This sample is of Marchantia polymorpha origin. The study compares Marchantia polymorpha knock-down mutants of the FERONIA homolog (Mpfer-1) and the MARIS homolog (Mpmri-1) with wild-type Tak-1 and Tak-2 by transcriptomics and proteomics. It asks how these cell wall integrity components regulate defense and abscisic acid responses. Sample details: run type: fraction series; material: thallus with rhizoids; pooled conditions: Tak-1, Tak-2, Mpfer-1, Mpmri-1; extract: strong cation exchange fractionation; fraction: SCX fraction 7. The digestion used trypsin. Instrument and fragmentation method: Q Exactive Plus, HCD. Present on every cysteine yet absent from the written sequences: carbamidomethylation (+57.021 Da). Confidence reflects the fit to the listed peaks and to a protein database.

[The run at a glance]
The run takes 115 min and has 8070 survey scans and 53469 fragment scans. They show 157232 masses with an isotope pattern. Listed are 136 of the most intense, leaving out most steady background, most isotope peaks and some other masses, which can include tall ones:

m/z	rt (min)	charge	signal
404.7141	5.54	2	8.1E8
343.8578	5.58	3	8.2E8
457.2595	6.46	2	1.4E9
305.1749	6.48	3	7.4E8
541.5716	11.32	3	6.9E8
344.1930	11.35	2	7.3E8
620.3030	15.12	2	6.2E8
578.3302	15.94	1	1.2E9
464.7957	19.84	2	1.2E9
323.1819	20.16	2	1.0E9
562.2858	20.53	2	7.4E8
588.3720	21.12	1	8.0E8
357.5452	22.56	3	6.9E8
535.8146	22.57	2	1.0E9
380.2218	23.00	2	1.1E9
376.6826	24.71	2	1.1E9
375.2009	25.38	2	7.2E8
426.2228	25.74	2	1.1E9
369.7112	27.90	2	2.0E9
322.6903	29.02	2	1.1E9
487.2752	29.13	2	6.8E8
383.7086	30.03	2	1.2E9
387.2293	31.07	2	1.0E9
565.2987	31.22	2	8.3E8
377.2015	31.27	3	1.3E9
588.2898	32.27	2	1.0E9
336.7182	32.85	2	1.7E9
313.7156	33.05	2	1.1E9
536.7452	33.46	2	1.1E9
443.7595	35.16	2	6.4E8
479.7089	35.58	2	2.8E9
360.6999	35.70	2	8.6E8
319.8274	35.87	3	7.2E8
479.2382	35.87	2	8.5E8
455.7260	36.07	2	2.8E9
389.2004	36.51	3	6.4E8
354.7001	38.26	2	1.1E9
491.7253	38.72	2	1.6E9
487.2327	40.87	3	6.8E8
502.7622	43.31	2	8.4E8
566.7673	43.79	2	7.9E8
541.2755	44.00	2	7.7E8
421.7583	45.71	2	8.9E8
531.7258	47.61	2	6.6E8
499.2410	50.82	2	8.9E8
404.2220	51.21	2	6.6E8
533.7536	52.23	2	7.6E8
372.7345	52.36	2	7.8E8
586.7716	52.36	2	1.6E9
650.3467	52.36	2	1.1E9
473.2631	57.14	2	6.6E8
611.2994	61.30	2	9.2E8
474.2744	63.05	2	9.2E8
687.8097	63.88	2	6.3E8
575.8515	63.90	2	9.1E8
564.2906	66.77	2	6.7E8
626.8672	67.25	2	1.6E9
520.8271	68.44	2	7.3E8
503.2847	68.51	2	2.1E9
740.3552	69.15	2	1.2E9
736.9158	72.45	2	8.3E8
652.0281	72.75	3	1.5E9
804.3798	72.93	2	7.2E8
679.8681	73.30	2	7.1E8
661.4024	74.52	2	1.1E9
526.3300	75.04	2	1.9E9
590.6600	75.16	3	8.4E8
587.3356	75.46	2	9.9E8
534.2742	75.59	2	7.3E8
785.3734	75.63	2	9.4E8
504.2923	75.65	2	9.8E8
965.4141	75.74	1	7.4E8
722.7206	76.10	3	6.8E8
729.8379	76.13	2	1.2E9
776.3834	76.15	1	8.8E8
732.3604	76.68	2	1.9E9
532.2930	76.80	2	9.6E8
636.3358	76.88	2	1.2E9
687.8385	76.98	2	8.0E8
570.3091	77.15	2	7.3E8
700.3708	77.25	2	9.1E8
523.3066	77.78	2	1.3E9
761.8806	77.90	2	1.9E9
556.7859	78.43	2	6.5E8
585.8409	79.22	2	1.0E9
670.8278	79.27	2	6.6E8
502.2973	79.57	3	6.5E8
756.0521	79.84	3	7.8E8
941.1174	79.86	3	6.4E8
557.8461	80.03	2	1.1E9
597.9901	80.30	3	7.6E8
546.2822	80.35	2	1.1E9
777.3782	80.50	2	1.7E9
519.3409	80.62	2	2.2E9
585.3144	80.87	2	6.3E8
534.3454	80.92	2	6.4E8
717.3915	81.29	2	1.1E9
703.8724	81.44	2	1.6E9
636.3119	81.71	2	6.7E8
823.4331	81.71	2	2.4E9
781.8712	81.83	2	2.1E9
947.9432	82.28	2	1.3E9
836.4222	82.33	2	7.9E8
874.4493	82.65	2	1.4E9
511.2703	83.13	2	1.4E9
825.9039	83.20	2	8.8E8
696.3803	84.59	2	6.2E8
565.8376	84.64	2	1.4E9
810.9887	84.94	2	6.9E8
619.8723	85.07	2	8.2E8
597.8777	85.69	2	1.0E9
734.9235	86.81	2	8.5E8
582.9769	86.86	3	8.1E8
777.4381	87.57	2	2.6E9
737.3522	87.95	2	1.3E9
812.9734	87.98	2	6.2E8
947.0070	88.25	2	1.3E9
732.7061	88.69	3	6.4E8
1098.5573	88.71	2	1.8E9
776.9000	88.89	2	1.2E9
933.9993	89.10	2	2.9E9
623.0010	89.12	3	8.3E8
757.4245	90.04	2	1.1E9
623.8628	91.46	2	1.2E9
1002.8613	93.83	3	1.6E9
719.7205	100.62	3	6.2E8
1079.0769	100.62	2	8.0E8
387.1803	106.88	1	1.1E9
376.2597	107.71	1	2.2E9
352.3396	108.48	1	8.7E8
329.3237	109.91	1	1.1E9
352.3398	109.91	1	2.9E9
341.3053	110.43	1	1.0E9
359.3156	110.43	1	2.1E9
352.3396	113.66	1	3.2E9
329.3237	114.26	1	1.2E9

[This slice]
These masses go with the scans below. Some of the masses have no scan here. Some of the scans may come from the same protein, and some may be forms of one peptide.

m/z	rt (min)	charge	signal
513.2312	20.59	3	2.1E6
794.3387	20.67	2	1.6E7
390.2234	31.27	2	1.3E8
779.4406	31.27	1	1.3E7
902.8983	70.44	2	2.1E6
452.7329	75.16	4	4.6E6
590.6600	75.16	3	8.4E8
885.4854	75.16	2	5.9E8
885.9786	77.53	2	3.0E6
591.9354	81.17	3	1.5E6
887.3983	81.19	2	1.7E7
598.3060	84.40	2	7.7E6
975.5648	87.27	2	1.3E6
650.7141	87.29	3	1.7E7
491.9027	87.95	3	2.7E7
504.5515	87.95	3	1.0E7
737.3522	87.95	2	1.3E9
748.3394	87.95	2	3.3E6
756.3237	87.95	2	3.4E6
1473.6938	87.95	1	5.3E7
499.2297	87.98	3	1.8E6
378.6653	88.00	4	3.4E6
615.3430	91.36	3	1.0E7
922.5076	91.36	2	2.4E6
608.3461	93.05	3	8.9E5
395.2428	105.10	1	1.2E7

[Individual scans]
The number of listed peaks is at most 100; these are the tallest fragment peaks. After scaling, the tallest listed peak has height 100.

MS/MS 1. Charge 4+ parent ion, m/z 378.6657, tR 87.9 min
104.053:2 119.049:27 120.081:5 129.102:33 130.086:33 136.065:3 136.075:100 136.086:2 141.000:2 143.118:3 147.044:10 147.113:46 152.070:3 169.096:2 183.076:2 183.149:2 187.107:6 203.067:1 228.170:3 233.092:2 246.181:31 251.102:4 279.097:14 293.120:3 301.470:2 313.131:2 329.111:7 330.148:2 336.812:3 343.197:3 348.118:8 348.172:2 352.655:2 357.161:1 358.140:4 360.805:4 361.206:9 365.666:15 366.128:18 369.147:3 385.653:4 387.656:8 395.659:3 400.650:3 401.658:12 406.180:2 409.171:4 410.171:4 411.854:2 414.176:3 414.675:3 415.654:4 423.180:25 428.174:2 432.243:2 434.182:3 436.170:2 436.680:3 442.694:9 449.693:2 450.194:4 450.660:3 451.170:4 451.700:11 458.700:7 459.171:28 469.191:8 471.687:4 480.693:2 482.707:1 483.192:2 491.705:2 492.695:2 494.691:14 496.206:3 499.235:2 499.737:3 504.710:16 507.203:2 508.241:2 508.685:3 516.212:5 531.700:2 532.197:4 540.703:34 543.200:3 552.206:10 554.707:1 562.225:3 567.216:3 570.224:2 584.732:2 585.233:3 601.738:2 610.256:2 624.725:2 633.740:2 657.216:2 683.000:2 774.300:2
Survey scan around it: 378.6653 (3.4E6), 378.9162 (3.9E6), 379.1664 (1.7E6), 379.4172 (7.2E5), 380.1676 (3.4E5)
Peptide call: YDSMLGIFDADVK with a potassium ion in place of a proton (+37.956 Da) (unlocalised) (strong)
Protein: Glyceraldehyde-3-phosphate dehydrogenase (AXG93_4577s1050, A0A176W4W7)
Assigned peaks: immonium M at 104.053, immonium F at 120.081, y1-H2O at 129.102, y1-NH3 at 130.086, immonium Y at 136.075, y1 at 147.113, internal-DS at 203.067, y2-H2O at 228.170, y2 at 246.181, a2 at 251.102, b2 at 279.097, y5 2+ at 293.120, y3-H2O at 343.197, b3-H2O at 348.118, y6-NH3 2+ at 358.140, y3 at 361.206, b3 at 366.128, y7-NH3 2+ at 414.675, y4 at 432.243, y8-H2O 2+ at 442.694, y8 2+ at 451.700, y9-H2O 2+ at 499.235, y9-NH3 2+ at 499.737, y9 2+ at 508.241, y5-H2O at 567.216, y5 at 585.233, b5 at 610.256

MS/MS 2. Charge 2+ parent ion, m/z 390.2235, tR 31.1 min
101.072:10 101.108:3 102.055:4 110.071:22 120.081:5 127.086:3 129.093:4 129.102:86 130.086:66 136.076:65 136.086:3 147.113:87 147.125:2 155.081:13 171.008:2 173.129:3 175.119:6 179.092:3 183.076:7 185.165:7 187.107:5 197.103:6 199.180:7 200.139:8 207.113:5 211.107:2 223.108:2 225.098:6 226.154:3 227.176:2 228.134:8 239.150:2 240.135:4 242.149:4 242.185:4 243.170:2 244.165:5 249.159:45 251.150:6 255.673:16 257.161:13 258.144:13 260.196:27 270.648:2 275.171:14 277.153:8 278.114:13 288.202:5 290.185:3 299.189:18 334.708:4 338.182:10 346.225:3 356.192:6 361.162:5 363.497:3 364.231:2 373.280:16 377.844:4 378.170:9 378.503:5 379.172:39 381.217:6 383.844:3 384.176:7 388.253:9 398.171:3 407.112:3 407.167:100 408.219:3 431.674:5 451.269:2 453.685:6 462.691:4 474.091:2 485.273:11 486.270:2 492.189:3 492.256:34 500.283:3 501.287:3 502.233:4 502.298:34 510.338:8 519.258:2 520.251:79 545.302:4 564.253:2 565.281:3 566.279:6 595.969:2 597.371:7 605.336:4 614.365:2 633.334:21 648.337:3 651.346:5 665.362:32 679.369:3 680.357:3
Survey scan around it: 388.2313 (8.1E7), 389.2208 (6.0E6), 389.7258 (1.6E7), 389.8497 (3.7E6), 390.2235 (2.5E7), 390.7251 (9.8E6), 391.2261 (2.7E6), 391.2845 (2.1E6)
Peptide call: [-17.0265]-QASHLLK (very strong)
Protein: Glyceraldehyde-3-phosphate dehydrogenase (AXG93_4577s1050, A0A176W4W7)
Assigned peaks: immonium Q at 101.072, immonium K at 101.108, immonium H at 110.071, y1-H2O at 129.102, y1-NH3 at 130.086, y1 at 147.113, a2 at 155.081, b2 at 183.076, internal-SH-CO at 197.103, internal-LL-CO at 199.180, internal-SH at 225.098, internal-LL at 227.176, y2-H2O at 242.185, y2-NH3 at 243.170, internal-HL at 251.150, y4 2+ at 255.673, y2 at 260.196, y5-H2O 2+ at 290.185, y5 2+ at 299.189, y6 2+ at 334.708, internal-SHL at 338.182, internal-HLL at 364.231, y3 at 373.280, a4 at 379.172, precursor-H2O 2+ at 381.217, b4 at 407.167, internal-SHLL at 451.269, a5 at 492.256, y4 at 510.338, b5 at 520.251, y5 at 597.371, a6 at 605.336, b6 at 633.334

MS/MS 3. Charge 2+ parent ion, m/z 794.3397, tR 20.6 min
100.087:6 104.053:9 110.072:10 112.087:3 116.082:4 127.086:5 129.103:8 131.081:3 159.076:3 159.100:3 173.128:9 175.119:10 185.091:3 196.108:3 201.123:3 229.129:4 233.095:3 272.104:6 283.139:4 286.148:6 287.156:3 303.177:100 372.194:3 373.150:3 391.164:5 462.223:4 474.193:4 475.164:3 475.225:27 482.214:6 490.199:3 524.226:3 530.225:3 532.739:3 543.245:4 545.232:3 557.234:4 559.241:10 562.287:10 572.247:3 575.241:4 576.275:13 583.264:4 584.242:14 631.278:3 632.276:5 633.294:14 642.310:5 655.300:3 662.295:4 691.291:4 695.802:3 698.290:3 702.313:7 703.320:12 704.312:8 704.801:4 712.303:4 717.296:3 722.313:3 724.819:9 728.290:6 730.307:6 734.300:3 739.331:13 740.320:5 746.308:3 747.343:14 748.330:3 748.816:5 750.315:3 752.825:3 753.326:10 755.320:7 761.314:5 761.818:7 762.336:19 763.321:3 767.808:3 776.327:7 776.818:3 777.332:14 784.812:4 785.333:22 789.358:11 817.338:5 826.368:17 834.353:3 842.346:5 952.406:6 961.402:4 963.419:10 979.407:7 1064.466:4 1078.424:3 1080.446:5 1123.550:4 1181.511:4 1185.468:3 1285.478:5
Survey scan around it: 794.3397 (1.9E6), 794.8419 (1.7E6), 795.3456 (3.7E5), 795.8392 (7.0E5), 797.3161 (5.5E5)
Peptide call: GTM[+31.9898]TTTHSYTGDQR (very weak)
Protein: Glyceraldehyde-3-phosphate dehydrogenase (AXG93_4577s1050, A0A176W4W7), if the peptide is right
Assigned peaks: immonium M at 104.053, immonium H at 110.072, immonium R-NH3 at 112.087, a2 at 131.081, b2 at 159.076, y1 at 175.119, y2-NH3 at 286.148, y2 at 303.177, y4 at 475.225, y8 2+ at 482.214, y9-NH3 2+ at 524.226, y9 2+ at 532.739, b10 2+ at 557.234, y5-NH3 at 559.241, y5 at 576.275, y10 2+ at 583.264, b13-H2O 2+ at 698.290, y6-NH3 at 722.313, y6 at 739.331, precursor-H2O 2+ at 785.333, y7 at 826.368, y8 at 963.419, y9 at 1064.466, b12 at 1285.478

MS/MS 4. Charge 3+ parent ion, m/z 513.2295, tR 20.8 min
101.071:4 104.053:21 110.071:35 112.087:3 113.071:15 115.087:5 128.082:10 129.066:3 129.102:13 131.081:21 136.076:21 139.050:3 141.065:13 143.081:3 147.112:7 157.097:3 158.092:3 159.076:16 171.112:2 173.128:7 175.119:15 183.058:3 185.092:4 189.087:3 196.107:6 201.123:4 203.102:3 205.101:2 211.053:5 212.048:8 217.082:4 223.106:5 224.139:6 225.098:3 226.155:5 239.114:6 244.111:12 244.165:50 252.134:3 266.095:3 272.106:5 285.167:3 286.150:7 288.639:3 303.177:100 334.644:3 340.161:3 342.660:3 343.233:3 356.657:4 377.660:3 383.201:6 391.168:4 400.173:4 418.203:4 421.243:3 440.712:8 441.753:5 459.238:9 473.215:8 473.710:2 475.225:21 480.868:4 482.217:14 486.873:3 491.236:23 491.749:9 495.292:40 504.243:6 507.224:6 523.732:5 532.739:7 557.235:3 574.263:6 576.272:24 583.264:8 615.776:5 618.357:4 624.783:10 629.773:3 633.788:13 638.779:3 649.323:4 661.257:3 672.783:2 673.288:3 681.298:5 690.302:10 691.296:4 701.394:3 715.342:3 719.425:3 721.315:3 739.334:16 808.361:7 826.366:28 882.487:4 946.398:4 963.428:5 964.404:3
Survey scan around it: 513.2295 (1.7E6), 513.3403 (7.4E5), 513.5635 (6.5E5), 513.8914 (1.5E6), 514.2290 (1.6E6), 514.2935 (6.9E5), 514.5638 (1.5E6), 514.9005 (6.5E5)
Peptide call: none found

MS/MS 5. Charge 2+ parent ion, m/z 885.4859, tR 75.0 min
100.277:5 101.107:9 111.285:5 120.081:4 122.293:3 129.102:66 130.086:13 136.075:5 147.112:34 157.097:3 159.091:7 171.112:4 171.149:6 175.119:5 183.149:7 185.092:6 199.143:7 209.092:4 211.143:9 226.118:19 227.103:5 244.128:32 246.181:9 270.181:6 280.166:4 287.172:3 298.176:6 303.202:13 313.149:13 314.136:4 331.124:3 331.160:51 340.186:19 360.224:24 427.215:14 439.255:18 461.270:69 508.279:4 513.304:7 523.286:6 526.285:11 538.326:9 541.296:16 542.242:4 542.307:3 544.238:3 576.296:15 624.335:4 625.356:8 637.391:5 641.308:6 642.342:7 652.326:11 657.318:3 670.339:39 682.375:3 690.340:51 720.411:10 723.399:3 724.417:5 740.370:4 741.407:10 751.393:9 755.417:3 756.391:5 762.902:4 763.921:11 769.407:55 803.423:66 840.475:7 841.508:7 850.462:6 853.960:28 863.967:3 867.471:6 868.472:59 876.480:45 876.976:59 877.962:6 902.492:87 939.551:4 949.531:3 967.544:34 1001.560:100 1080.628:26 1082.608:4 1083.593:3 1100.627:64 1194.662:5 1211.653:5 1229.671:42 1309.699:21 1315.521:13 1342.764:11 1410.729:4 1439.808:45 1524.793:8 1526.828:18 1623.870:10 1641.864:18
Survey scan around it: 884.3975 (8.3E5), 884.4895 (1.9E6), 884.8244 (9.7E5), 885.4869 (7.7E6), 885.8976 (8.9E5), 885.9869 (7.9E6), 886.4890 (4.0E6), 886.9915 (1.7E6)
Peptide call: KDSPLEVVVINDTGGVK (very strong)
Protein: Glyceraldehyde-3-phosphate dehydrogenase (AXG93_4577s1050, A0A176W4W7)
Assigned peaks: a1 at 101.107, y1-H2O at 129.102, y1-NH3 at 130.086, y1 at 147.112, internal-GV at 157.097, internal-VV-CO at 171.149, internal-PL-CO at 183.149, internal-SP at 185.092, internal-VV at 199.143, internal-PL at 211.143, b2-H2O at 226.118, b2-NH3 at 227.103, b2 at 244.128, y2 at 246.181, internal-SPL-H2O at 280.166, internal-SPL at 298.176, y3 at 303.202, b3-H2O at 313.149, b3-NH3 at 314.136, internal-NDT at 331.124, b3 at 331.160, internal-PLE at 340.186, y4 at 360.224, internal-SPLE at 427.215, internal-PLEV at 439.255, y5 at 461.270, a5 at 513.304, b5-H2O at 523.286, internal-PLEVV at 538.326, b5 at 541.296, y11-NH3 2+ at 542.307, y6 at 576.296, internal-PLEVVV at 637.391, a6 at 642.342, b6-H2O at 652.326, b6 at 670.339, y7 at 690.340, y14 2+ at 720.411, a7 at 741.407, b7-H2O at 751.393, y15-NH3 2+ at 755.417, b15 2+ at 762.902, y15 2+ at 763.921, b7 at 769.407, y8 at 803.423, a8 at 840.475, b8-H2O at 850.462, b8 at 868.472, precursor-H2O 2+ at 876.480, precursor-NH3 2+ at 876.976, y9 at 902.492, a9 at 939.551, b9-H2O at 949.531, b9 at 967.544, y10 at 1001.560, b10 at 1080.628, y11-H2O at 1082.608, y11-NH3 at 1083.593, y11 at 1100.627, b11 at 1194.662, y12-H2O at 1211.653, y12 at 1229.671, b12 at 1309.699, y13 at 1342.764, y14 at 1439.808, b15 at 1524.793, y15 at 1526.828, y16 at 1641.864

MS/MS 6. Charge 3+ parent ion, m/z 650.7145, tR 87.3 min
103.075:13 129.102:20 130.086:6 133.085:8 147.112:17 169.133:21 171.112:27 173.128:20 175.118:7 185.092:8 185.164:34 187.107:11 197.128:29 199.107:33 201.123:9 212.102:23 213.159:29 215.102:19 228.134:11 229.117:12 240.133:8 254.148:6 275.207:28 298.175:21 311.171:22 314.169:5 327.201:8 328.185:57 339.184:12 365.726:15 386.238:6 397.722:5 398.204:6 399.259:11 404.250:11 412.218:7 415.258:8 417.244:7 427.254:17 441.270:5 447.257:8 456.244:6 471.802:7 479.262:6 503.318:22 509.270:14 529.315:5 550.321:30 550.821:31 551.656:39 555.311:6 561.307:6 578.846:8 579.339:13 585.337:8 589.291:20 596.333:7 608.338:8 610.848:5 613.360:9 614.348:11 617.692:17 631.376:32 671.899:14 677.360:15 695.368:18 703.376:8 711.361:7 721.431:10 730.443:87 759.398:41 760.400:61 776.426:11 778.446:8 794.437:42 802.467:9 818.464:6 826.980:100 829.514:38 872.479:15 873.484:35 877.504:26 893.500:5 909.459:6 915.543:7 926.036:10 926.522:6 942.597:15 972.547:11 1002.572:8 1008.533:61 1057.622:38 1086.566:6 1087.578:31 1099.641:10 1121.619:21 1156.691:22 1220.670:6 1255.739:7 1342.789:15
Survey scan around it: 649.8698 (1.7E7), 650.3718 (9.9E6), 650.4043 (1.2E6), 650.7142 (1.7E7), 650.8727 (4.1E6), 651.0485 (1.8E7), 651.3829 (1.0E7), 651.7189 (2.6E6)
Peptide call: VPTPNVSVVDLVVQVEKK (very strong)
Protein: Glyceraldehyde-3-phosphate dehydrogenase (AXG93_4577s1050, A0A176W4W7)
Assigned peaks: y1-H2O at 129.102, y1-NH3 at 130.086, y1 at 147.112, a2 at 169.133, internal-PT-CO at 171.112, internal-VS at 187.107, b2 at 197.128, internal-PT at 199.107, internal-DL-CO at 201.123, internal-PN at 212.102, internal-VD at 215.102, internal-VQ at 228.134, internal-DL at 229.117, y2 at 275.207, b3 at 298.175, internal-PNV at 311.171, internal-VVD at 314.169, internal-VVQ at 327.201, y6 2+ at 365.726, y3-H2O at 386.238, internal-PNVS at 398.204, y3 at 404.250, internal-TPNV at 412.218, y7 2+ at 415.258, internal-VQVE at 456.244, y8 2+ at 471.802, y4 at 503.318, b5 at 509.270, y9 2+ at 529.315, y15 3+ at 551.656, y10 2+ at 578.846, y16 3+ at 585.337, b6 at 608.338, y5-H2O at 613.360, y5-NH3 at 614.348, y17 3+ at 617.692, y5 at 631.376, y12 2+ at 671.899, b7-H2O at 677.360, b7 at 695.368, y13 2+ at 721.431, y6 at 730.443, b8-H2O at 776.426, y14 2+ at 778.446, b8 at 794.437, y15-NH3 2+ at 818.464, y15 2+ at 826.980, y7 at 829.514, y16 2+ at 877.504, b9 at 893.500, y17 2+ at 926.036, y8 at 942.597, b10 at 1008.533, y9 at 1057.622, b11 at 1121.619, y10 at 1156.691, y12 at 1342.789
Probable co-eluting peptide: VLDVLGIGDELR (2+), giving y1 at 175.118, b2 at 213.159, b3 at 328.185, y3 at 417.244, b4 at 427.254, y5 at 589.291, y7 at 759.398, y8 at 872.479

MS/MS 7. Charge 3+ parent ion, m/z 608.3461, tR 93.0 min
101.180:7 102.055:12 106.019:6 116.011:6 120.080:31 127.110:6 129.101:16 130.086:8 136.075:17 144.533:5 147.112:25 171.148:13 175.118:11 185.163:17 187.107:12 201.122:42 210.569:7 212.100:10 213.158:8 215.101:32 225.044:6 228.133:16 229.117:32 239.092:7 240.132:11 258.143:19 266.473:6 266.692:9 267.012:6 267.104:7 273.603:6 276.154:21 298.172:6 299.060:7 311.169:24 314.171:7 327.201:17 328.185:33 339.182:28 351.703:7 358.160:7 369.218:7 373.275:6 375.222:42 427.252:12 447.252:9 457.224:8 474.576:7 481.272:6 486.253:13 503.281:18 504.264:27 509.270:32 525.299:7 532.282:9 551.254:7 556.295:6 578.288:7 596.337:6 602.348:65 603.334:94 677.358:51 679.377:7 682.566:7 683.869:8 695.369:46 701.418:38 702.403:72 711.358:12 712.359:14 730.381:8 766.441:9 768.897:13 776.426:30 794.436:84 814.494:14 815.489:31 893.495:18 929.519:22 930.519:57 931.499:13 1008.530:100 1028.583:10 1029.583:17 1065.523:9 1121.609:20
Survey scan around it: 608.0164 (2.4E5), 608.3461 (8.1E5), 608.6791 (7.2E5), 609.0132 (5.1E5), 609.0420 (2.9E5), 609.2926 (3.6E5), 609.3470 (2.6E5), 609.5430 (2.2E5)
Against scan 6, this peptide measures about 127.11 Da lighter. The peaks in common include that scan's b3, b5, b7, b8, b10, b11 and y1. Moved by the same mass, divided by the ion's charge: scan 6's y5 to 504.264 (y4 here), y6 to 603.334 (y5 here), y7 to 702.403 (y6 here), y7 2+ to 351.703 (y6 2+ here), y8 to 815.489 (y7 here).
Peptide call: VPTPNVSVVDLVVQ[+0.9840]VEK (moderate); alternatively VPTPNVSVVDLVVQVEK via the M+1 peak (very weak)
Deamidation and a 13C precursor both add about 1 Da.
Protein: Glyceraldehyde-3-phosphate dehydrogenase (AXG93_4577s1050, A0A176W4W7)
Assigned peaks (first sequence): immonium E at 102.055, y1-H2O at 129.101, y1-NH3 at 130.086, y1 at 147.112, internal-LV-CO at 185.163, internal-VS at 187.107, internal-DL-CO at 201.122, internal-PN at 212.100, internal-LV at 213.158, internal-VD at 215.101, internal-DL at 229.117, y2-H2O at 258.143, y2 at 276.154, b3 at 298.172, internal-PNV at 311.169, internal-VVD at 314.171, internal-VDL at 328.185, y6 2+ at 351.703, internal-Q[+0.9840]VE at 358.160, y3 at 375.222, internal-VVDL at 427.252, internal-VQ[+0.9840]VE at 457.224, a5 at 481.272, y4-H2O at 486.253, y4 at 504.264, b5 at 509.270, internal-PNVSVV at 596.337, y5 at 603.334, b7-H2O at 677.358, b7 at 695.369, y6 at 702.403, a8 at 766.441, b8-H2O at 776.426, b8 at 794.436, y7 at 815.489, y8 at 930.519, b10 at 1008.530, y9 at 1029.583, b11 at 1121.609

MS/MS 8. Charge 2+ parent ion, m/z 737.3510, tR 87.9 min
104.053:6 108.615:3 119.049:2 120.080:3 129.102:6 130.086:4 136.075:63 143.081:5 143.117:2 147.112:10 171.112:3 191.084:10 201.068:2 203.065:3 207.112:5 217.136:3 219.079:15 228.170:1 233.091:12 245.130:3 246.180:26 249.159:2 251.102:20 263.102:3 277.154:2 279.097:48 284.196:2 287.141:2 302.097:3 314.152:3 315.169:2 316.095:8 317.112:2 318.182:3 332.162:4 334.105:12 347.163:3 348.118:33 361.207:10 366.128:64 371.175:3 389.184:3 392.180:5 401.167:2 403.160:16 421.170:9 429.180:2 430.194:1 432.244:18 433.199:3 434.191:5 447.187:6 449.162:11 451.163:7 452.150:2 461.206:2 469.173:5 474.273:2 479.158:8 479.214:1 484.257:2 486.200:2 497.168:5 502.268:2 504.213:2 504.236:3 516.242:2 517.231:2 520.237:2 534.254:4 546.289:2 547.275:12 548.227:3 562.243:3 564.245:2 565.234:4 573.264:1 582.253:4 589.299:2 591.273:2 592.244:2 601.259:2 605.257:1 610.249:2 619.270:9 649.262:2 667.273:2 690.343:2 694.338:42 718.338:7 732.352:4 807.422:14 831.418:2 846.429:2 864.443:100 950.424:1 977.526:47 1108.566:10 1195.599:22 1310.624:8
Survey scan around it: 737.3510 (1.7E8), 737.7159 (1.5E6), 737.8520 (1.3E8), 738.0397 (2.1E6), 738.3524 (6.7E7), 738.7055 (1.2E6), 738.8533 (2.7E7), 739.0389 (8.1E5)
Compared with scan 1, this peptide measures about 37.95 Da lighter. Shared peaks include that scan's b2, b3, b5, y1, y2, y3 and y4. Moved by the same mass: scan 1's y5 to 547.275.
Peptide call: YDSMLGIFDADVK (very strong)
Protein: Glyceraldehyde-3-phosphate dehydrogenase (AXG93_4577s1050, A0A176W4W7)
Assigned peaks: immonium M at 104.053, immonium F at 120.080, y1-H2O at 129.102, y1-NH3 at 130.086, immonium Y at 136.075, internal-LG-CO at 143.117, y1 at 147.112, internal-LG at 171.112, internal-SM-CO at 191.084, internal-SM-H2O at 201.068, internal-DS at 203.065, internal-ML-CO at 217.136, internal-SM at 219.079, y2-H2O at 228.170, internal-ML at 245.130, y2 at 246.180, a2 at 251.102, internal-FD at 263.102, b2 at 279.097, internal-LGI at 284.196, internal-DAD at 302.097, internal-SML-H2O at 314.152, internal-DSM-H2O at 316.095, internal-GIF at 318.182, internal-SML at 332.162, internal-DSM at 334.105, b3-H2O at 348.118, y3 at 361.207, b3 at 366.128, internal-SMLG at 389.184, internal-DADV at 401.167, y4 at 432.244, internal-DSML at 447.187, internal-FDAD at 449.162, a4 at 469.173, b4-H2O at 479.158, b4 at 497.168, y5 at 547.275, a5 at 582.253, y11-H2O 2+ at 589.299, b5-H2O at 592.244, b5 at 610.249, b6-H2O at 649.262, b6 at 667.273, y6 at 694.338, y7 at 807.422, y8-H2O at 846.429, y8 at 864.443, y9 at 977.526, y10 at 1108.566, y11 at 1195.599, y12 at 1310.624

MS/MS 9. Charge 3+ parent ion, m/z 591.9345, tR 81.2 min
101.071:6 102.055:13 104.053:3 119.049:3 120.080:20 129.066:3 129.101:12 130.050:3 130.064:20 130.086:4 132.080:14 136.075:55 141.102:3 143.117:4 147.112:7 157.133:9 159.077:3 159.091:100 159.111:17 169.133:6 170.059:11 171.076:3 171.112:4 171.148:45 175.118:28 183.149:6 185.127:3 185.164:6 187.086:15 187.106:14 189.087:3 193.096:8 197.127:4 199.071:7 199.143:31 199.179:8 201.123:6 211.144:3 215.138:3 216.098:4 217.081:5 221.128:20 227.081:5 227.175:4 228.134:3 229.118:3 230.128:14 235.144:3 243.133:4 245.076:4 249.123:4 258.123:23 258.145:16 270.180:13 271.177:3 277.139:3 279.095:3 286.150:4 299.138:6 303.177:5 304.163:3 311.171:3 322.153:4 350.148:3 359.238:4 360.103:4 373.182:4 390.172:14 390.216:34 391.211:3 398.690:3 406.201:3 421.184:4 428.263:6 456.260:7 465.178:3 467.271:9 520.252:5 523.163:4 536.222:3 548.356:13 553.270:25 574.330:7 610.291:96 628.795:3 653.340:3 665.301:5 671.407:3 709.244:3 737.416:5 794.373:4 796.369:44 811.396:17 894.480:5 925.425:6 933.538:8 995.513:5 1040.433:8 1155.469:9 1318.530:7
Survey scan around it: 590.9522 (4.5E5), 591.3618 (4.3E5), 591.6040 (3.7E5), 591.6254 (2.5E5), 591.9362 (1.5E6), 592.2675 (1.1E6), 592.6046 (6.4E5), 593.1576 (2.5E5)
Peptide call: VVAWYDN[+0.9840]EWGYSQR (very strong)
Protein: Glyceraldehyde-3-phosphate dehydrogenase (AXG93_4577s1050, A0A176W4W7)
Assigned peaks: immonium Q at 101.071, immonium E at 102.055, immonium Y at 136.075, internal-VA-CO at 143.117, immonium W at 159.091, internal-VA at 171.112, a2 at 171.148, y1 at 175.118, b2 at 199.143, internal-SQ at 216.098, internal-N[+0.9840]E-CO at 217.081, internal-AW-CO at 230.128, internal-N[+0.9840]E at 245.076, internal-AW at 258.123, b3 at 270.180, y4 2+ at 277.139, internal-YD at 279.095, y2-NH3 at 286.150, y2 at 303.177, internal-WY-CO at 322.153, internal-WY at 350.148, internal-DN[+0.9840]E at 360.103, y3-NH3 at 373.182, y6-NH3 2+ at 390.172, y6 2+ at 398.690, internal-AWY at 421.184, a4 at 428.263, b4 at 456.260, internal-WYD at 465.178, internal-VAWY at 520.252, internal-YDN[+0.9840]E at 523.163, y4 at 553.270, y5 at 610.291, y6 at 796.369, y7 at 925.425, y8 at 1040.433, y9 at 1155.469, y10 at 1318.530

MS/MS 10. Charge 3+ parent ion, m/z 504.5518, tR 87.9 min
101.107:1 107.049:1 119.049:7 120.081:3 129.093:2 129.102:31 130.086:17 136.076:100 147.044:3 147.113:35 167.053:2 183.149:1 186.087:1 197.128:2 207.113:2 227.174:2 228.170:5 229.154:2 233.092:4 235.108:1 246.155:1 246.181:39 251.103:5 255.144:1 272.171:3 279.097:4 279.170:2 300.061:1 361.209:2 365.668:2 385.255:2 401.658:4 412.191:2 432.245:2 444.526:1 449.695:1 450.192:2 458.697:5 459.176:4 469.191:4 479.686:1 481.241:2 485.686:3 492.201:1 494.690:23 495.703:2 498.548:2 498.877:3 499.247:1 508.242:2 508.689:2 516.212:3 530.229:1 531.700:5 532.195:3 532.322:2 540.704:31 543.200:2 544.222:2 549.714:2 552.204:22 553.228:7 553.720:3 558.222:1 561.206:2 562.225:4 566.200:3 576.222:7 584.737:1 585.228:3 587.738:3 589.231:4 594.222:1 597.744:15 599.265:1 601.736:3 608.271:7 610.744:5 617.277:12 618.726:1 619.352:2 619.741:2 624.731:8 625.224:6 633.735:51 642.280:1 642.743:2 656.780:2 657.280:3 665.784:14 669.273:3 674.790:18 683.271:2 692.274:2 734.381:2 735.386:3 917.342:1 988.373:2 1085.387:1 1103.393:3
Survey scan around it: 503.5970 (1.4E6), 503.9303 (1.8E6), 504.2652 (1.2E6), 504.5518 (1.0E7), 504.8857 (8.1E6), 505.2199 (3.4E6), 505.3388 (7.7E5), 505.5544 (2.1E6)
Against scan 8, this peptide measures about 37.95 Da heavier. The peaks in common include scan 8's b2, y1, y2, y3 and y4.
Peptide call: YDSMLGIFDADVK plus a calcium ion in place of two protons (+37.947 Da), site not determined (strong)
Protein: Glyceraldehyde-3-phosphate dehydrogenase (AXG93_4577s1050, A0A176W4W7)
Assigned peaks: immonium K at 101.107, immonium F at 120.081, y1-H2O at 129.102, y1-NH3 at 130.086, immonium Y at 136.076, y1 at 147.113, y2-H2O at 228.170, y2-NH3 at 229.154, y2 at 246.181, a2 at 251.103, b2 at 279.097, y3 at 361.209, y4 at 432.245, precursor-H2O 3+ at 498.548, precursor-NH3 3+ at 498.877, y9 2+ at 508.242, y11-H2O 2+ at 608.271, y11 2+ at 617.277, y12-H2O 2+ at 665.784, y12 2+ at 674.790

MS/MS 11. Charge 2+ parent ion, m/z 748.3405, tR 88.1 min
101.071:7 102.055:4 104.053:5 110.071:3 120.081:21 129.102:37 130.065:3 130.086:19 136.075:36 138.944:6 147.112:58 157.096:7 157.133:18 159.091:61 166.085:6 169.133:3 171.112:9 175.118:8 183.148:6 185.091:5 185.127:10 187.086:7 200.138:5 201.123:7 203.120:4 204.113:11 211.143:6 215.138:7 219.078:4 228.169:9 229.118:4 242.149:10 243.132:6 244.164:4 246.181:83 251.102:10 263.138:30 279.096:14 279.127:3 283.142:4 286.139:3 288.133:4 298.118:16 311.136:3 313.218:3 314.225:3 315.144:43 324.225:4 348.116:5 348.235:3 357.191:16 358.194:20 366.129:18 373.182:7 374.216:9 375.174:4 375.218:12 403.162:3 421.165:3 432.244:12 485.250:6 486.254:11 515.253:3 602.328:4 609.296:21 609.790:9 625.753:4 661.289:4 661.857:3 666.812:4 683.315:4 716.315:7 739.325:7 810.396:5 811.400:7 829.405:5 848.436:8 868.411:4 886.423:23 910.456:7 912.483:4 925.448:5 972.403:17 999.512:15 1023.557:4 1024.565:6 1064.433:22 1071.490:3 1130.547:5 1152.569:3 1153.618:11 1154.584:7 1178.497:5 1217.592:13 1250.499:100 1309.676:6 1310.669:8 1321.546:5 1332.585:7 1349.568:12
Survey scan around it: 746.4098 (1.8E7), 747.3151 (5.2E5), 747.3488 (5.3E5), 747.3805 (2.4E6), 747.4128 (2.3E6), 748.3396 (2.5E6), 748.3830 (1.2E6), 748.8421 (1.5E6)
Compared with scan 8, this peptide measures about 21.98 Da heavier. Recurring here: scan 8's b2, b3, y1, y2 and y4. Shifted by that mass: that scan's y6 to 716.315, y7 to 829.405, y8 to 886.423, y9 to 999.512, y10 to 1130.547.
Peptide call: YDSMLGIFDADVK and a sodium ion in place of a proton (+21.982 Da), position not fixed by the fragments (strong)
Protein: Glyceraldehyde-3-phosphate dehydrogenase (AXG93_4577s1050, A0A176W4W7)
Assigned peaks: immonium M at 104.053, immonium F at 120.081, y1-H2O at 129.102, y1-NH3 at 130.086, immonium Y at 136.075, y1 at 147.112, internal-LG at 171.112, internal-SM at 219.078, y2-H2O at 228.169, y2 at 246.181, a2 at 251.102, b2 at 279.096, internal-ADV at 286.139, b3-H2O at 348.116, b3 at 366.129, y4 at 432.244, y11 2+ at 609.296, y12 2+ at 666.812, y6 at 716.315, precursor-H2O 2+ at 739.325, y7-H2O at 811.400, y7 at 829.405, y8-H2O at 868.411, y8 at 886.423, y9 at 999.512, b9 at 1064.433, y10 at 1130.547, y11 at 1217.592, b11 at 1250.499, b12 at 1349.568

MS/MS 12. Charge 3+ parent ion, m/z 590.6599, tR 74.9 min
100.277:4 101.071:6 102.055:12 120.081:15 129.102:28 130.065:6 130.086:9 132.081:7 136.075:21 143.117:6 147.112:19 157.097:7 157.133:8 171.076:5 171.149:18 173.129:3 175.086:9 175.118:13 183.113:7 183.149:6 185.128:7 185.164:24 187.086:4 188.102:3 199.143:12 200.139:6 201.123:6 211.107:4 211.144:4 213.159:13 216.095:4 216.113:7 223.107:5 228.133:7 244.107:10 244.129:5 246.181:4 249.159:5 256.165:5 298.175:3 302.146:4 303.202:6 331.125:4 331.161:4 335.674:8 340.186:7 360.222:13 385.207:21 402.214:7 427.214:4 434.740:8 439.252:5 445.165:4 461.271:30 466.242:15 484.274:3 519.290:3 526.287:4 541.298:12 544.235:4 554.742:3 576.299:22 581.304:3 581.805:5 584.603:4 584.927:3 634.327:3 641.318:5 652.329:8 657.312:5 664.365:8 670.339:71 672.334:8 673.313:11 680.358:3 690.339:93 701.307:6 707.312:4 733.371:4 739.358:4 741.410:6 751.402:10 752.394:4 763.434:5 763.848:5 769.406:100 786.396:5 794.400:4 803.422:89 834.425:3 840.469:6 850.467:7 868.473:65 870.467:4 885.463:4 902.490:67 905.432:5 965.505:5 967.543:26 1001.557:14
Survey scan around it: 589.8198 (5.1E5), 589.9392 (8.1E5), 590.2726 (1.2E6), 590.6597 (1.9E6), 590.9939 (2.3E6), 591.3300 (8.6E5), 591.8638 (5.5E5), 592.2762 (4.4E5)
Same neutral mass as scan 5, in a different charge state and at about the same time. The peaks in common include that scan's y3, y4, y5, y6, y7, y8, y9 and y10.
Peptide call: KDSPLEVVVINDTGGVK (very strong)
Protein: Glyceraldehyde-3-phosphate dehydrogenase (AXG93_4577s1050, A0A176W4W7)
Assigned peaks: immonium E at 102.055, y1-H2O at 129.102, y1-NH3 at 130.086, y1 at 147.112, internal-GV at 157.097, internal-VV-CO at 171.149, internal-PL-CO at 183.149, internal-VI-CO at 185.164, internal-VV at 199.143, internal-IN-CO at 200.139, internal-PL at 211.144, internal-VI at 213.159, internal-TGG at 216.095, internal-IN at 228.133, b2 at 244.129, y2 at 246.181, internal-SPL at 298.175, y3 at 303.202, internal-NDT at 331.125, b3 at 331.161, b6 2+ at 335.674, internal-PLE at 340.186, y4 at 360.222, b7 2+ at 385.207, y8 2+ at 402.214, internal-SPLE at 427.214, b8 2+ at 434.740, internal-PLEV at 439.252, y5 at 461.271, b9 2+ at 484.274, b5 at 541.298, y6 at 576.299, b6-H2O at 652.329, b6 at 670.339, y7-H2O at 672.334, y7-NH3 at 673.313, y7 at 690.339, a7 at 741.410, b7-H2O at 751.402, b7 at 769.406, y8-NH3 at 786.396, y8 at 803.422, b8-H2O at 850.467, b8 at 868.473, y9-NH3 at 885.463, y9 at 902.490, b9 at 967.543, y10 at 1001.557

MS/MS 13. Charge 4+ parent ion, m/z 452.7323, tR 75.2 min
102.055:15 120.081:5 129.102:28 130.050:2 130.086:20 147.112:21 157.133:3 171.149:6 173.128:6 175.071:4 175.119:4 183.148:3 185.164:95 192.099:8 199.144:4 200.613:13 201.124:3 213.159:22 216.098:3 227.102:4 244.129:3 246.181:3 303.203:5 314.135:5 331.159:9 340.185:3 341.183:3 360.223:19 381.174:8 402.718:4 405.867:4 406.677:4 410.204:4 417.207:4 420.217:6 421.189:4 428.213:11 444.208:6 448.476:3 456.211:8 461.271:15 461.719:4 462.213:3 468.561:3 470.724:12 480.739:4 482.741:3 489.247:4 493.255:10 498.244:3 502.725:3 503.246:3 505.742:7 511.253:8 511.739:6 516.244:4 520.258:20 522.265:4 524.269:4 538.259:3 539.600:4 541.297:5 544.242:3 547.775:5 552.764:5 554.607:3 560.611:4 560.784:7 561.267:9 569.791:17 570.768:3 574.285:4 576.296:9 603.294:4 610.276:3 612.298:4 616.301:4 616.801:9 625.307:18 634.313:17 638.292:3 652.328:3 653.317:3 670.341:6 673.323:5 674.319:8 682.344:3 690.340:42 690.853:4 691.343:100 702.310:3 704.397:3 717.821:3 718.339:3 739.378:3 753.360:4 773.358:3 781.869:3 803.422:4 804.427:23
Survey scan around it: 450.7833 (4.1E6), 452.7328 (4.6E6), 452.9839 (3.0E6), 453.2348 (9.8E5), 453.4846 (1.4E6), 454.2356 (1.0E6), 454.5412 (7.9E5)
Peptide call: no reliable match

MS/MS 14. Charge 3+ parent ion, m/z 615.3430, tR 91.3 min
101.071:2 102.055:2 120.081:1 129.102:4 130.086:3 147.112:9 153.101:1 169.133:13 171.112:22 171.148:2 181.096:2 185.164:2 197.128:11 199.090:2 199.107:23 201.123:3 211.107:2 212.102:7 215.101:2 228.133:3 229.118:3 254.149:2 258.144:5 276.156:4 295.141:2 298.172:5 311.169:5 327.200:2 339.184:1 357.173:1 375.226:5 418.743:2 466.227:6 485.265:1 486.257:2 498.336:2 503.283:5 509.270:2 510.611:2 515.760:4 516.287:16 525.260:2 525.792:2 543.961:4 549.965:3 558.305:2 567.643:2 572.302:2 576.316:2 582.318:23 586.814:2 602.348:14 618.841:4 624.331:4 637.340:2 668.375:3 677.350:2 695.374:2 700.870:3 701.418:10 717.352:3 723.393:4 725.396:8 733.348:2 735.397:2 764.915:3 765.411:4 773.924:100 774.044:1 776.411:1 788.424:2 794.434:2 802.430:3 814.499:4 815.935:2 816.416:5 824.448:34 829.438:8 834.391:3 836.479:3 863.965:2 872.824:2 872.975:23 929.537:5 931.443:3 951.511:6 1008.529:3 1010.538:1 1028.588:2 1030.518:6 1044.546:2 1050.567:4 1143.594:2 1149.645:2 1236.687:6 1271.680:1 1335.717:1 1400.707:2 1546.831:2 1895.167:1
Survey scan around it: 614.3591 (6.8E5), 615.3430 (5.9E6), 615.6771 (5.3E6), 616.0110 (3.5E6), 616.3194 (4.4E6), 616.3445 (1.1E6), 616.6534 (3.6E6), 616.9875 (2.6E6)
Against scan 6, the neutral mass is about 106.11 Da lighter. Recurring here: that scan's b2, b3, b5, b7, b8 and y1. Moved by the same mass, divided by the ion's charge: that scan's y9 to 951.511 (y8 here), y10 to 1050.567 (y9 here), y10 2+ to 525.792 (y9 2+ here), y12 to 1236.687 (y11 here), y12 2+ to 618.841 (y11 2+ here).
Peptide call: VPTPNVSVVDLVVQVEK plus a sodium ion in place of a proton (+21.982 Da), site not determined (strong)
Protein: Glyceraldehyde-3-phosphate dehydrogenase (AXG93_4577s1050, A0A176W4W7)
Assigned peaks: immonium Q at 101.071, immonium E at 102.055, y1-H2O at 129.102, y1-NH3 at 130.086, y1 at 147.112, a2 at 169.133, internal-PT-CO at 171.112, internal-PT-H2O at 181.096, b2 at 197.128, internal-PT at 199.107, internal-VE-CO at 201.123, internal-VE-H2O at 211.107, internal-PN at 212.102, internal-VQ at 228.133, internal-VE at 229.118, y2-H2O at 258.144, y2 at 276.156, b3 at 298.172, internal-PNV at 311.169, internal-VVQ at 327.200, internal-QVE at 357.173, y3 at 375.226, y4-H2O at 485.265, y4-NH3 at 486.257, y4 at 503.283, b5 at 509.270, y14 3+ at 516.287, y9 2+ at 525.792, y15 3+ at 549.965, y16 3+ at 582.318, y5 at 602.348, y11 2+ at 618.841, y12 2+ at 668.375, b7-H2O at 677.350, b7 at 695.374, y6 at 701.418, y13 2+ at 725.396, y14-H2O 2+ at 764.915, y14-NH3 2+ at 765.411, y14 2+ at 773.924, b8 at 794.434, y7 at 814.499, y15-NH3 2+ at 815.935, y15 2+ at 824.448, y16-H2O 2+ at 863.965, y16 2+ at 872.975, y8 at 951.511, b10 at 1030.518, y9 at 1050.567, b11 at 1143.594, y10 at 1149.645, y11 at 1236.687, y14 at 1546.831

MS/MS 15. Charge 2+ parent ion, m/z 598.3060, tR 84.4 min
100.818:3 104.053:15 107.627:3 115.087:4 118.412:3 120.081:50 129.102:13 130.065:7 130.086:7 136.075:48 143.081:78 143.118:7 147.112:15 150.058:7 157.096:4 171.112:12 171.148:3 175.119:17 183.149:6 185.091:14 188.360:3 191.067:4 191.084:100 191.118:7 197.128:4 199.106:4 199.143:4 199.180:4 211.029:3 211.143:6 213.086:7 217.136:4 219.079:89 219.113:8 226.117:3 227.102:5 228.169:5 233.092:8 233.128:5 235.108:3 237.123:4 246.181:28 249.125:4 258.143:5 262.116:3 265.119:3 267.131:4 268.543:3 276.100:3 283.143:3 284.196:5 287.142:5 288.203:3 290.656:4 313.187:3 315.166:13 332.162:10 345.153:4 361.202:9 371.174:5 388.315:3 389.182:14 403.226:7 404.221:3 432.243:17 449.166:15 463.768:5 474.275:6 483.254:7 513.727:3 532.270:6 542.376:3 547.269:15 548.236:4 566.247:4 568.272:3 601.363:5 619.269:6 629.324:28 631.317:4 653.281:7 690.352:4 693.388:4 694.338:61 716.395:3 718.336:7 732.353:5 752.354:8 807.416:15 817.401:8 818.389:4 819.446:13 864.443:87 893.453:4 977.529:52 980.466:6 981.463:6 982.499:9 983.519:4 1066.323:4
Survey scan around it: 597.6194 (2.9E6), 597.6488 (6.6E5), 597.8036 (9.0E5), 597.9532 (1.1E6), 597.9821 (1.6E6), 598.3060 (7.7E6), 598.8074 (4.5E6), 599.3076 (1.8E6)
Compared with scan 8, the neutral mass is about 278.09 Da lighter. The peaks in common include that scan's y2, y3, y4, y5, y6, y7, y8 and y9. Shifted by that mass: scan 8's b4 to 219.079 (b2 here), b5 to 332.162 (b3 here), b6 to 389.182 (b4 here).
Peptide call: SMLGIFDADVK (very strong)
Protein: Glyceraldehyde-3-phosphate dehydrogenase (AXG93_4577s1050, A0A176W4W7)
Assigned peaks: immonium M at 104.053, immonium F at 120.081, y1-H2O at 129.102, y1-NH3 at 130.086, internal-LG-CO at 143.118, y1 at 147.112, internal-LG at 171.112, a2 at 191.084, b2 at 219.079, y2-H2O at 228.169, y2 at 246.181, internal-LGI at 284.196, b3 at 332.162, y3 at 361.202, b4-H2O at 371.174, b4 at 389.182, y7 2+ at 404.221, y4 at 432.243, internal-FDAD at 449.166, y5 at 547.269, b6-H2O at 631.317, y6 at 694.338, y7 at 807.416, y8 at 864.443, y9 at 977.529

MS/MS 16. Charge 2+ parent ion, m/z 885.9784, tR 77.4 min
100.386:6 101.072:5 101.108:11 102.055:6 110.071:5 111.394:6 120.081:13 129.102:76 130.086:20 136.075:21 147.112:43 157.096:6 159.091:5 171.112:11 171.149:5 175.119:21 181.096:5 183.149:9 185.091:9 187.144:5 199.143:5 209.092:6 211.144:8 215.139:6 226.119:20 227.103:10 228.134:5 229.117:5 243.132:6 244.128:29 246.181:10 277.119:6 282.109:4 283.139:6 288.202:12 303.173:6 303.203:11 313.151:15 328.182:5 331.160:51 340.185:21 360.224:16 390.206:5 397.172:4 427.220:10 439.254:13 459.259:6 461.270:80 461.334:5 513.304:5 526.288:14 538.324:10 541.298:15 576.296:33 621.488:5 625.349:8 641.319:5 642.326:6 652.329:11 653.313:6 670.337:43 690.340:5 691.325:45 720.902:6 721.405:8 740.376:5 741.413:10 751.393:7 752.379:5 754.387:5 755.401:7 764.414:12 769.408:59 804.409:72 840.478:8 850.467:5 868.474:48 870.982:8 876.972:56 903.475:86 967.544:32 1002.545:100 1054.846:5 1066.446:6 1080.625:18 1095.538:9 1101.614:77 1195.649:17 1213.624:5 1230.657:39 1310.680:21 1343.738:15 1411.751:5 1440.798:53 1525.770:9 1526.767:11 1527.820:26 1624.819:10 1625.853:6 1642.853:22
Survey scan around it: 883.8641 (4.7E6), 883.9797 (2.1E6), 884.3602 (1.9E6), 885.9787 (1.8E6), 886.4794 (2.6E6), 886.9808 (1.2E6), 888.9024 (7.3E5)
Against scan 12, the neutral mass is about 0.98 Da heavier. Shared peaks include scan 12's b8, b9, y1, y2, y3, y4, y5 and y6. Shifted by that mass: scan 12's y7 to 691.325, y8 to 804.409, y9 to 903.475, y10 to 1002.545.
Peptide call: KDSPLEVVVIN[+0.9840]DTGGVK (very strong)
Protein: Glyceraldehyde-3-phosphate dehydrogenase (AXG93_4577s1050, A0A176W4W7)
Assigned peaks: a1 at 101.108, immonium E at 102.055, y1-H2O at 129.102, y1-NH3 at 130.086, y1 at 147.112, internal-GV at 157.096, internal-VV-CO at 171.149, internal-PL-CO at 183.149, internal-SP at 185.091, internal-VV at 199.143, internal-PL at 211.144, internal-LE-CO at 215.139, b2-H2O at 226.119, b2-NH3 at 227.103, internal-EV at 229.117, internal-LE at 243.132, b2 at 244.128, y2 at 246.181, y3 at 303.203, b3-H2O at 313.151, b3 at 331.160, internal-PLE at 340.185, y4 at 360.224, internal-SPLE at 427.220, internal-PLEV at 439.254, y5 at 461.270, a5 at 513.304, internal-PLEVV at 538.324, b5 at 541.298, y6 at 576.296, b6-H2O at 652.329, b6-NH3 at 653.313, b6 at 670.337, y7 at 691.325, y14 2+ at 720.902, y14 2+ M+1 at 721.405, a7 at 741.413, b7-H2O at 751.393, b7-NH3 at 752.379, b15-H2O 2+ at 754.387, y15-H2O 2+ at 755.401, y15 2+ at 764.414, b7 at 769.408, y8 at 804.409, a8 at 840.478, b8-H2O at 850.467, b8 at 868.474, precursor-H2O 2+ at 876.972, y9 at 903.475, b9 at 967.544, y10 at 1002.545, b10 at 1080.625, y11 at 1101.614, b11 at 1195.649, y12-NH3 at 1213.624, y12 at 1230.657, b12 at 1310.680, y13 at 1343.738, y14 at 1440.798, b15 at 1525.770, b15 M+1 at 1526.767, y15 at 1527.820, y16 at 1642.853

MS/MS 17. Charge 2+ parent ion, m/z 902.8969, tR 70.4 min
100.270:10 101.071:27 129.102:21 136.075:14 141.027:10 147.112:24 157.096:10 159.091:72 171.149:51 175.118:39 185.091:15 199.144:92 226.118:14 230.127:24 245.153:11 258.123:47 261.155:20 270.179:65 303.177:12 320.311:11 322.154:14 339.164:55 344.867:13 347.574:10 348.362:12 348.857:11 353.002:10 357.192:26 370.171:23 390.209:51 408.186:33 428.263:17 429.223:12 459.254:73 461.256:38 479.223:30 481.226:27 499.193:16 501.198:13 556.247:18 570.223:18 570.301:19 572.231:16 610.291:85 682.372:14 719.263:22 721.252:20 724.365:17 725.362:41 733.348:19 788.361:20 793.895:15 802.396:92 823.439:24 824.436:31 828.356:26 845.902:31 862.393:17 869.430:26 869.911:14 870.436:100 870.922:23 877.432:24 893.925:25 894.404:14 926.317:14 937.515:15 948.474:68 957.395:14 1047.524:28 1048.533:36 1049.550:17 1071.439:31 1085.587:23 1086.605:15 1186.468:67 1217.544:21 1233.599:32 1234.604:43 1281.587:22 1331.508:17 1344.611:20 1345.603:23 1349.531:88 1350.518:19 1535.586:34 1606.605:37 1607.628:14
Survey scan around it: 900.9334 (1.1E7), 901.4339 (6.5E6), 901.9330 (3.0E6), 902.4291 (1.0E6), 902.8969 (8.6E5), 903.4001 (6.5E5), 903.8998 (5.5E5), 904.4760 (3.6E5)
Against scan 9, the neutral mass is about 31.00 Da heavier. Shared peaks include scan 9's b2, b3, y1, y2 and y5. Shifted by that mass: scan 9's y8 to 1071.439, y9 to 1186.468, y10 to 1349.531.
Peptide call: VVAWYDNEW[+31.9898]GYSQR (strong)
Protein: Glyceraldehyde-3-phosphate dehydrogenase (AXG93_4577s1050, A0A176W4W7)
Assigned peaks: immonium Q at 101.071, immonium Y at 136.075, immonium W at 159.091, a2 at 171.149, y1 at 175.118, b2 at 199.144, b3 at 270.179, y2 at 303.177, internal-VAW at 357.192, y3 at 390.209, y5 at 610.291, y6 at 828.356, y7 at 957.395, y8 at 1071.439, y9 at 1186.468, y10-H2O at 1331.508, y10 at 1349.531, y11 at 1535.586

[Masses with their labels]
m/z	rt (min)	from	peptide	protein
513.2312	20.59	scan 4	no label	-
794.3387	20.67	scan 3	GTM[+31.9898]TTTHSYTGDQR (only a guess)	Glyceraldehyde-3-phosphate dehydrogenase (A0A176W4W7), if the peptide is right
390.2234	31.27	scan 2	[-17.0265]-QASHLLK	Glyceraldehyde-3-phosphate dehydrogenase (A0A176W4W7)
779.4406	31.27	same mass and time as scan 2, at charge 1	[-17.0265]-QASHLLK	Glyceraldehyde-3-phosphate dehydrogenase (A0A176W4W7)
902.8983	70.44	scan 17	VVAWYDNEW[+31.9898]GYSQR	Glyceraldehyde-3-phosphate dehydrogenase (A0A176W4W7)
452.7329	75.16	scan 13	no label	-
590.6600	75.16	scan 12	KDSPLEVVVINDTGGVK	Glyceraldehyde-3-phosphate dehydrogenase (A0A176W4W7)
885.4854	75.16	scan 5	KDSPLEVVVINDTGGVK	Glyceraldehyde-3-phosphate dehydrogenase (A0A176W4W7)
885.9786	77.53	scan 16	KDSPLEVVVIN[+0.9840]DTGGVK	Glyceraldehyde-3-phosphate dehydrogenase (A0A176W4W7)
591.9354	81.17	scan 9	VVAWYDN[+0.9840]EWGYSQR	Glyceraldehyde-3-phosphate dehydrogenase (A0A176W4W7)
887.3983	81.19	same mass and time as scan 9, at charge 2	VVAWYDN[+0.9840]EWGYSQR	Glyceraldehyde-3-phosphate dehydrogenase (A0A176W4W7)
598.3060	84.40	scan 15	SMLGIFDADVK	Glyceraldehyde-3-phosphate dehydrogenase (A0A176W4W7)
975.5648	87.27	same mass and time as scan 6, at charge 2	VPTPNVSVVDLVVQVEKK	Glyceraldehyde-3-phosphate dehydrogenase (A0A176W4W7)
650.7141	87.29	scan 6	VPTPNVSVVDLVVQVEKK	Glyceraldehyde-3-phosphate dehydrogenase (A0A176W4W7)
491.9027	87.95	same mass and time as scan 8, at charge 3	YDSMLGIFDADVK	Glyceraldehyde-3-phosphate dehydrogenase (A0A176W4W7)
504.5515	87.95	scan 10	YDSMLGIFDADVK with a calcium ion in place of two protons (+37.947 Da); the site is not settled	Glyceraldehyde-3-phosphate dehydrogenase (A0A176W4W7)
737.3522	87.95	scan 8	YDSMLGIFDADVK	Glyceraldehyde-3-phosphate dehydrogenase (A0A176W4W7)
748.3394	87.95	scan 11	YDSMLGIFDADVK with a sodium ion in place of a proton (+21.982 Da); the site is not settled	Glyceraldehyde-3-phosphate dehydrogenase (A0A176W4W7)
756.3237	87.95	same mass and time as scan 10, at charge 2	YDSMLGIFDADVK with a calcium ion in place of two protons (+37.947 Da); the site is not settled	Glyceraldehyde-3-phosphate dehydrogenase (A0A176W4W7)
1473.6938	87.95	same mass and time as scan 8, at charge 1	YDSMLGIFDADVK	Glyceraldehyde-3-phosphate dehydrogenase (A0A176W4W7)
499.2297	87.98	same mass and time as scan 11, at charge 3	YDSMLGIFDADVK plus a sodium ion in place of a proton (+21.982 Da), site not determined	Glyceraldehyde-3-phosphate dehydrogenase (A0A176W4W7)
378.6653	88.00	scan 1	YDSMLGIFDADVK, carrying a potassium ion in place of a proton (+37.956 Da) at an undetermined site	Glyceraldehyde-3-phosphate dehydrogenase (A0A176W4W7)
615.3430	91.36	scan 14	VPTPNVSVVDLVVQVEK and a sodium ion in place of a proton (+21.982 Da), position not fixed by the fragments	Glyceraldehyde-3-phosphate dehydrogenase (A0A176W4W7)
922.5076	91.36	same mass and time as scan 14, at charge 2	VPTPNVSVVDLVVQVEK, carrying a sodium ion in place of a proton (+21.982 Da) at an undetermined site	Glyceraldehyde-3-phosphate dehydrogenase (A0A176W4W7)
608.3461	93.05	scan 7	VPTPNVSVVDLVVQ[+0.9840]VEK (uncertain)	Glyceraldehyde-3-phosphate dehydrogenase (A0A176W4W7)
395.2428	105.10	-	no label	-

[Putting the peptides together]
- Scans 1, 2, 5, 6, 7, 8, 9, 10, 11, 12, 14, 15, 16 and 17: 7 peptides of Glyceraldehyde-3-phosphate dehydrogenase (AXG93_4577s1050, A0A176W4W7). These scans cover residues 91-127, 302-319 and 377-390 of its 405 residues. Scan 3 may belong here too.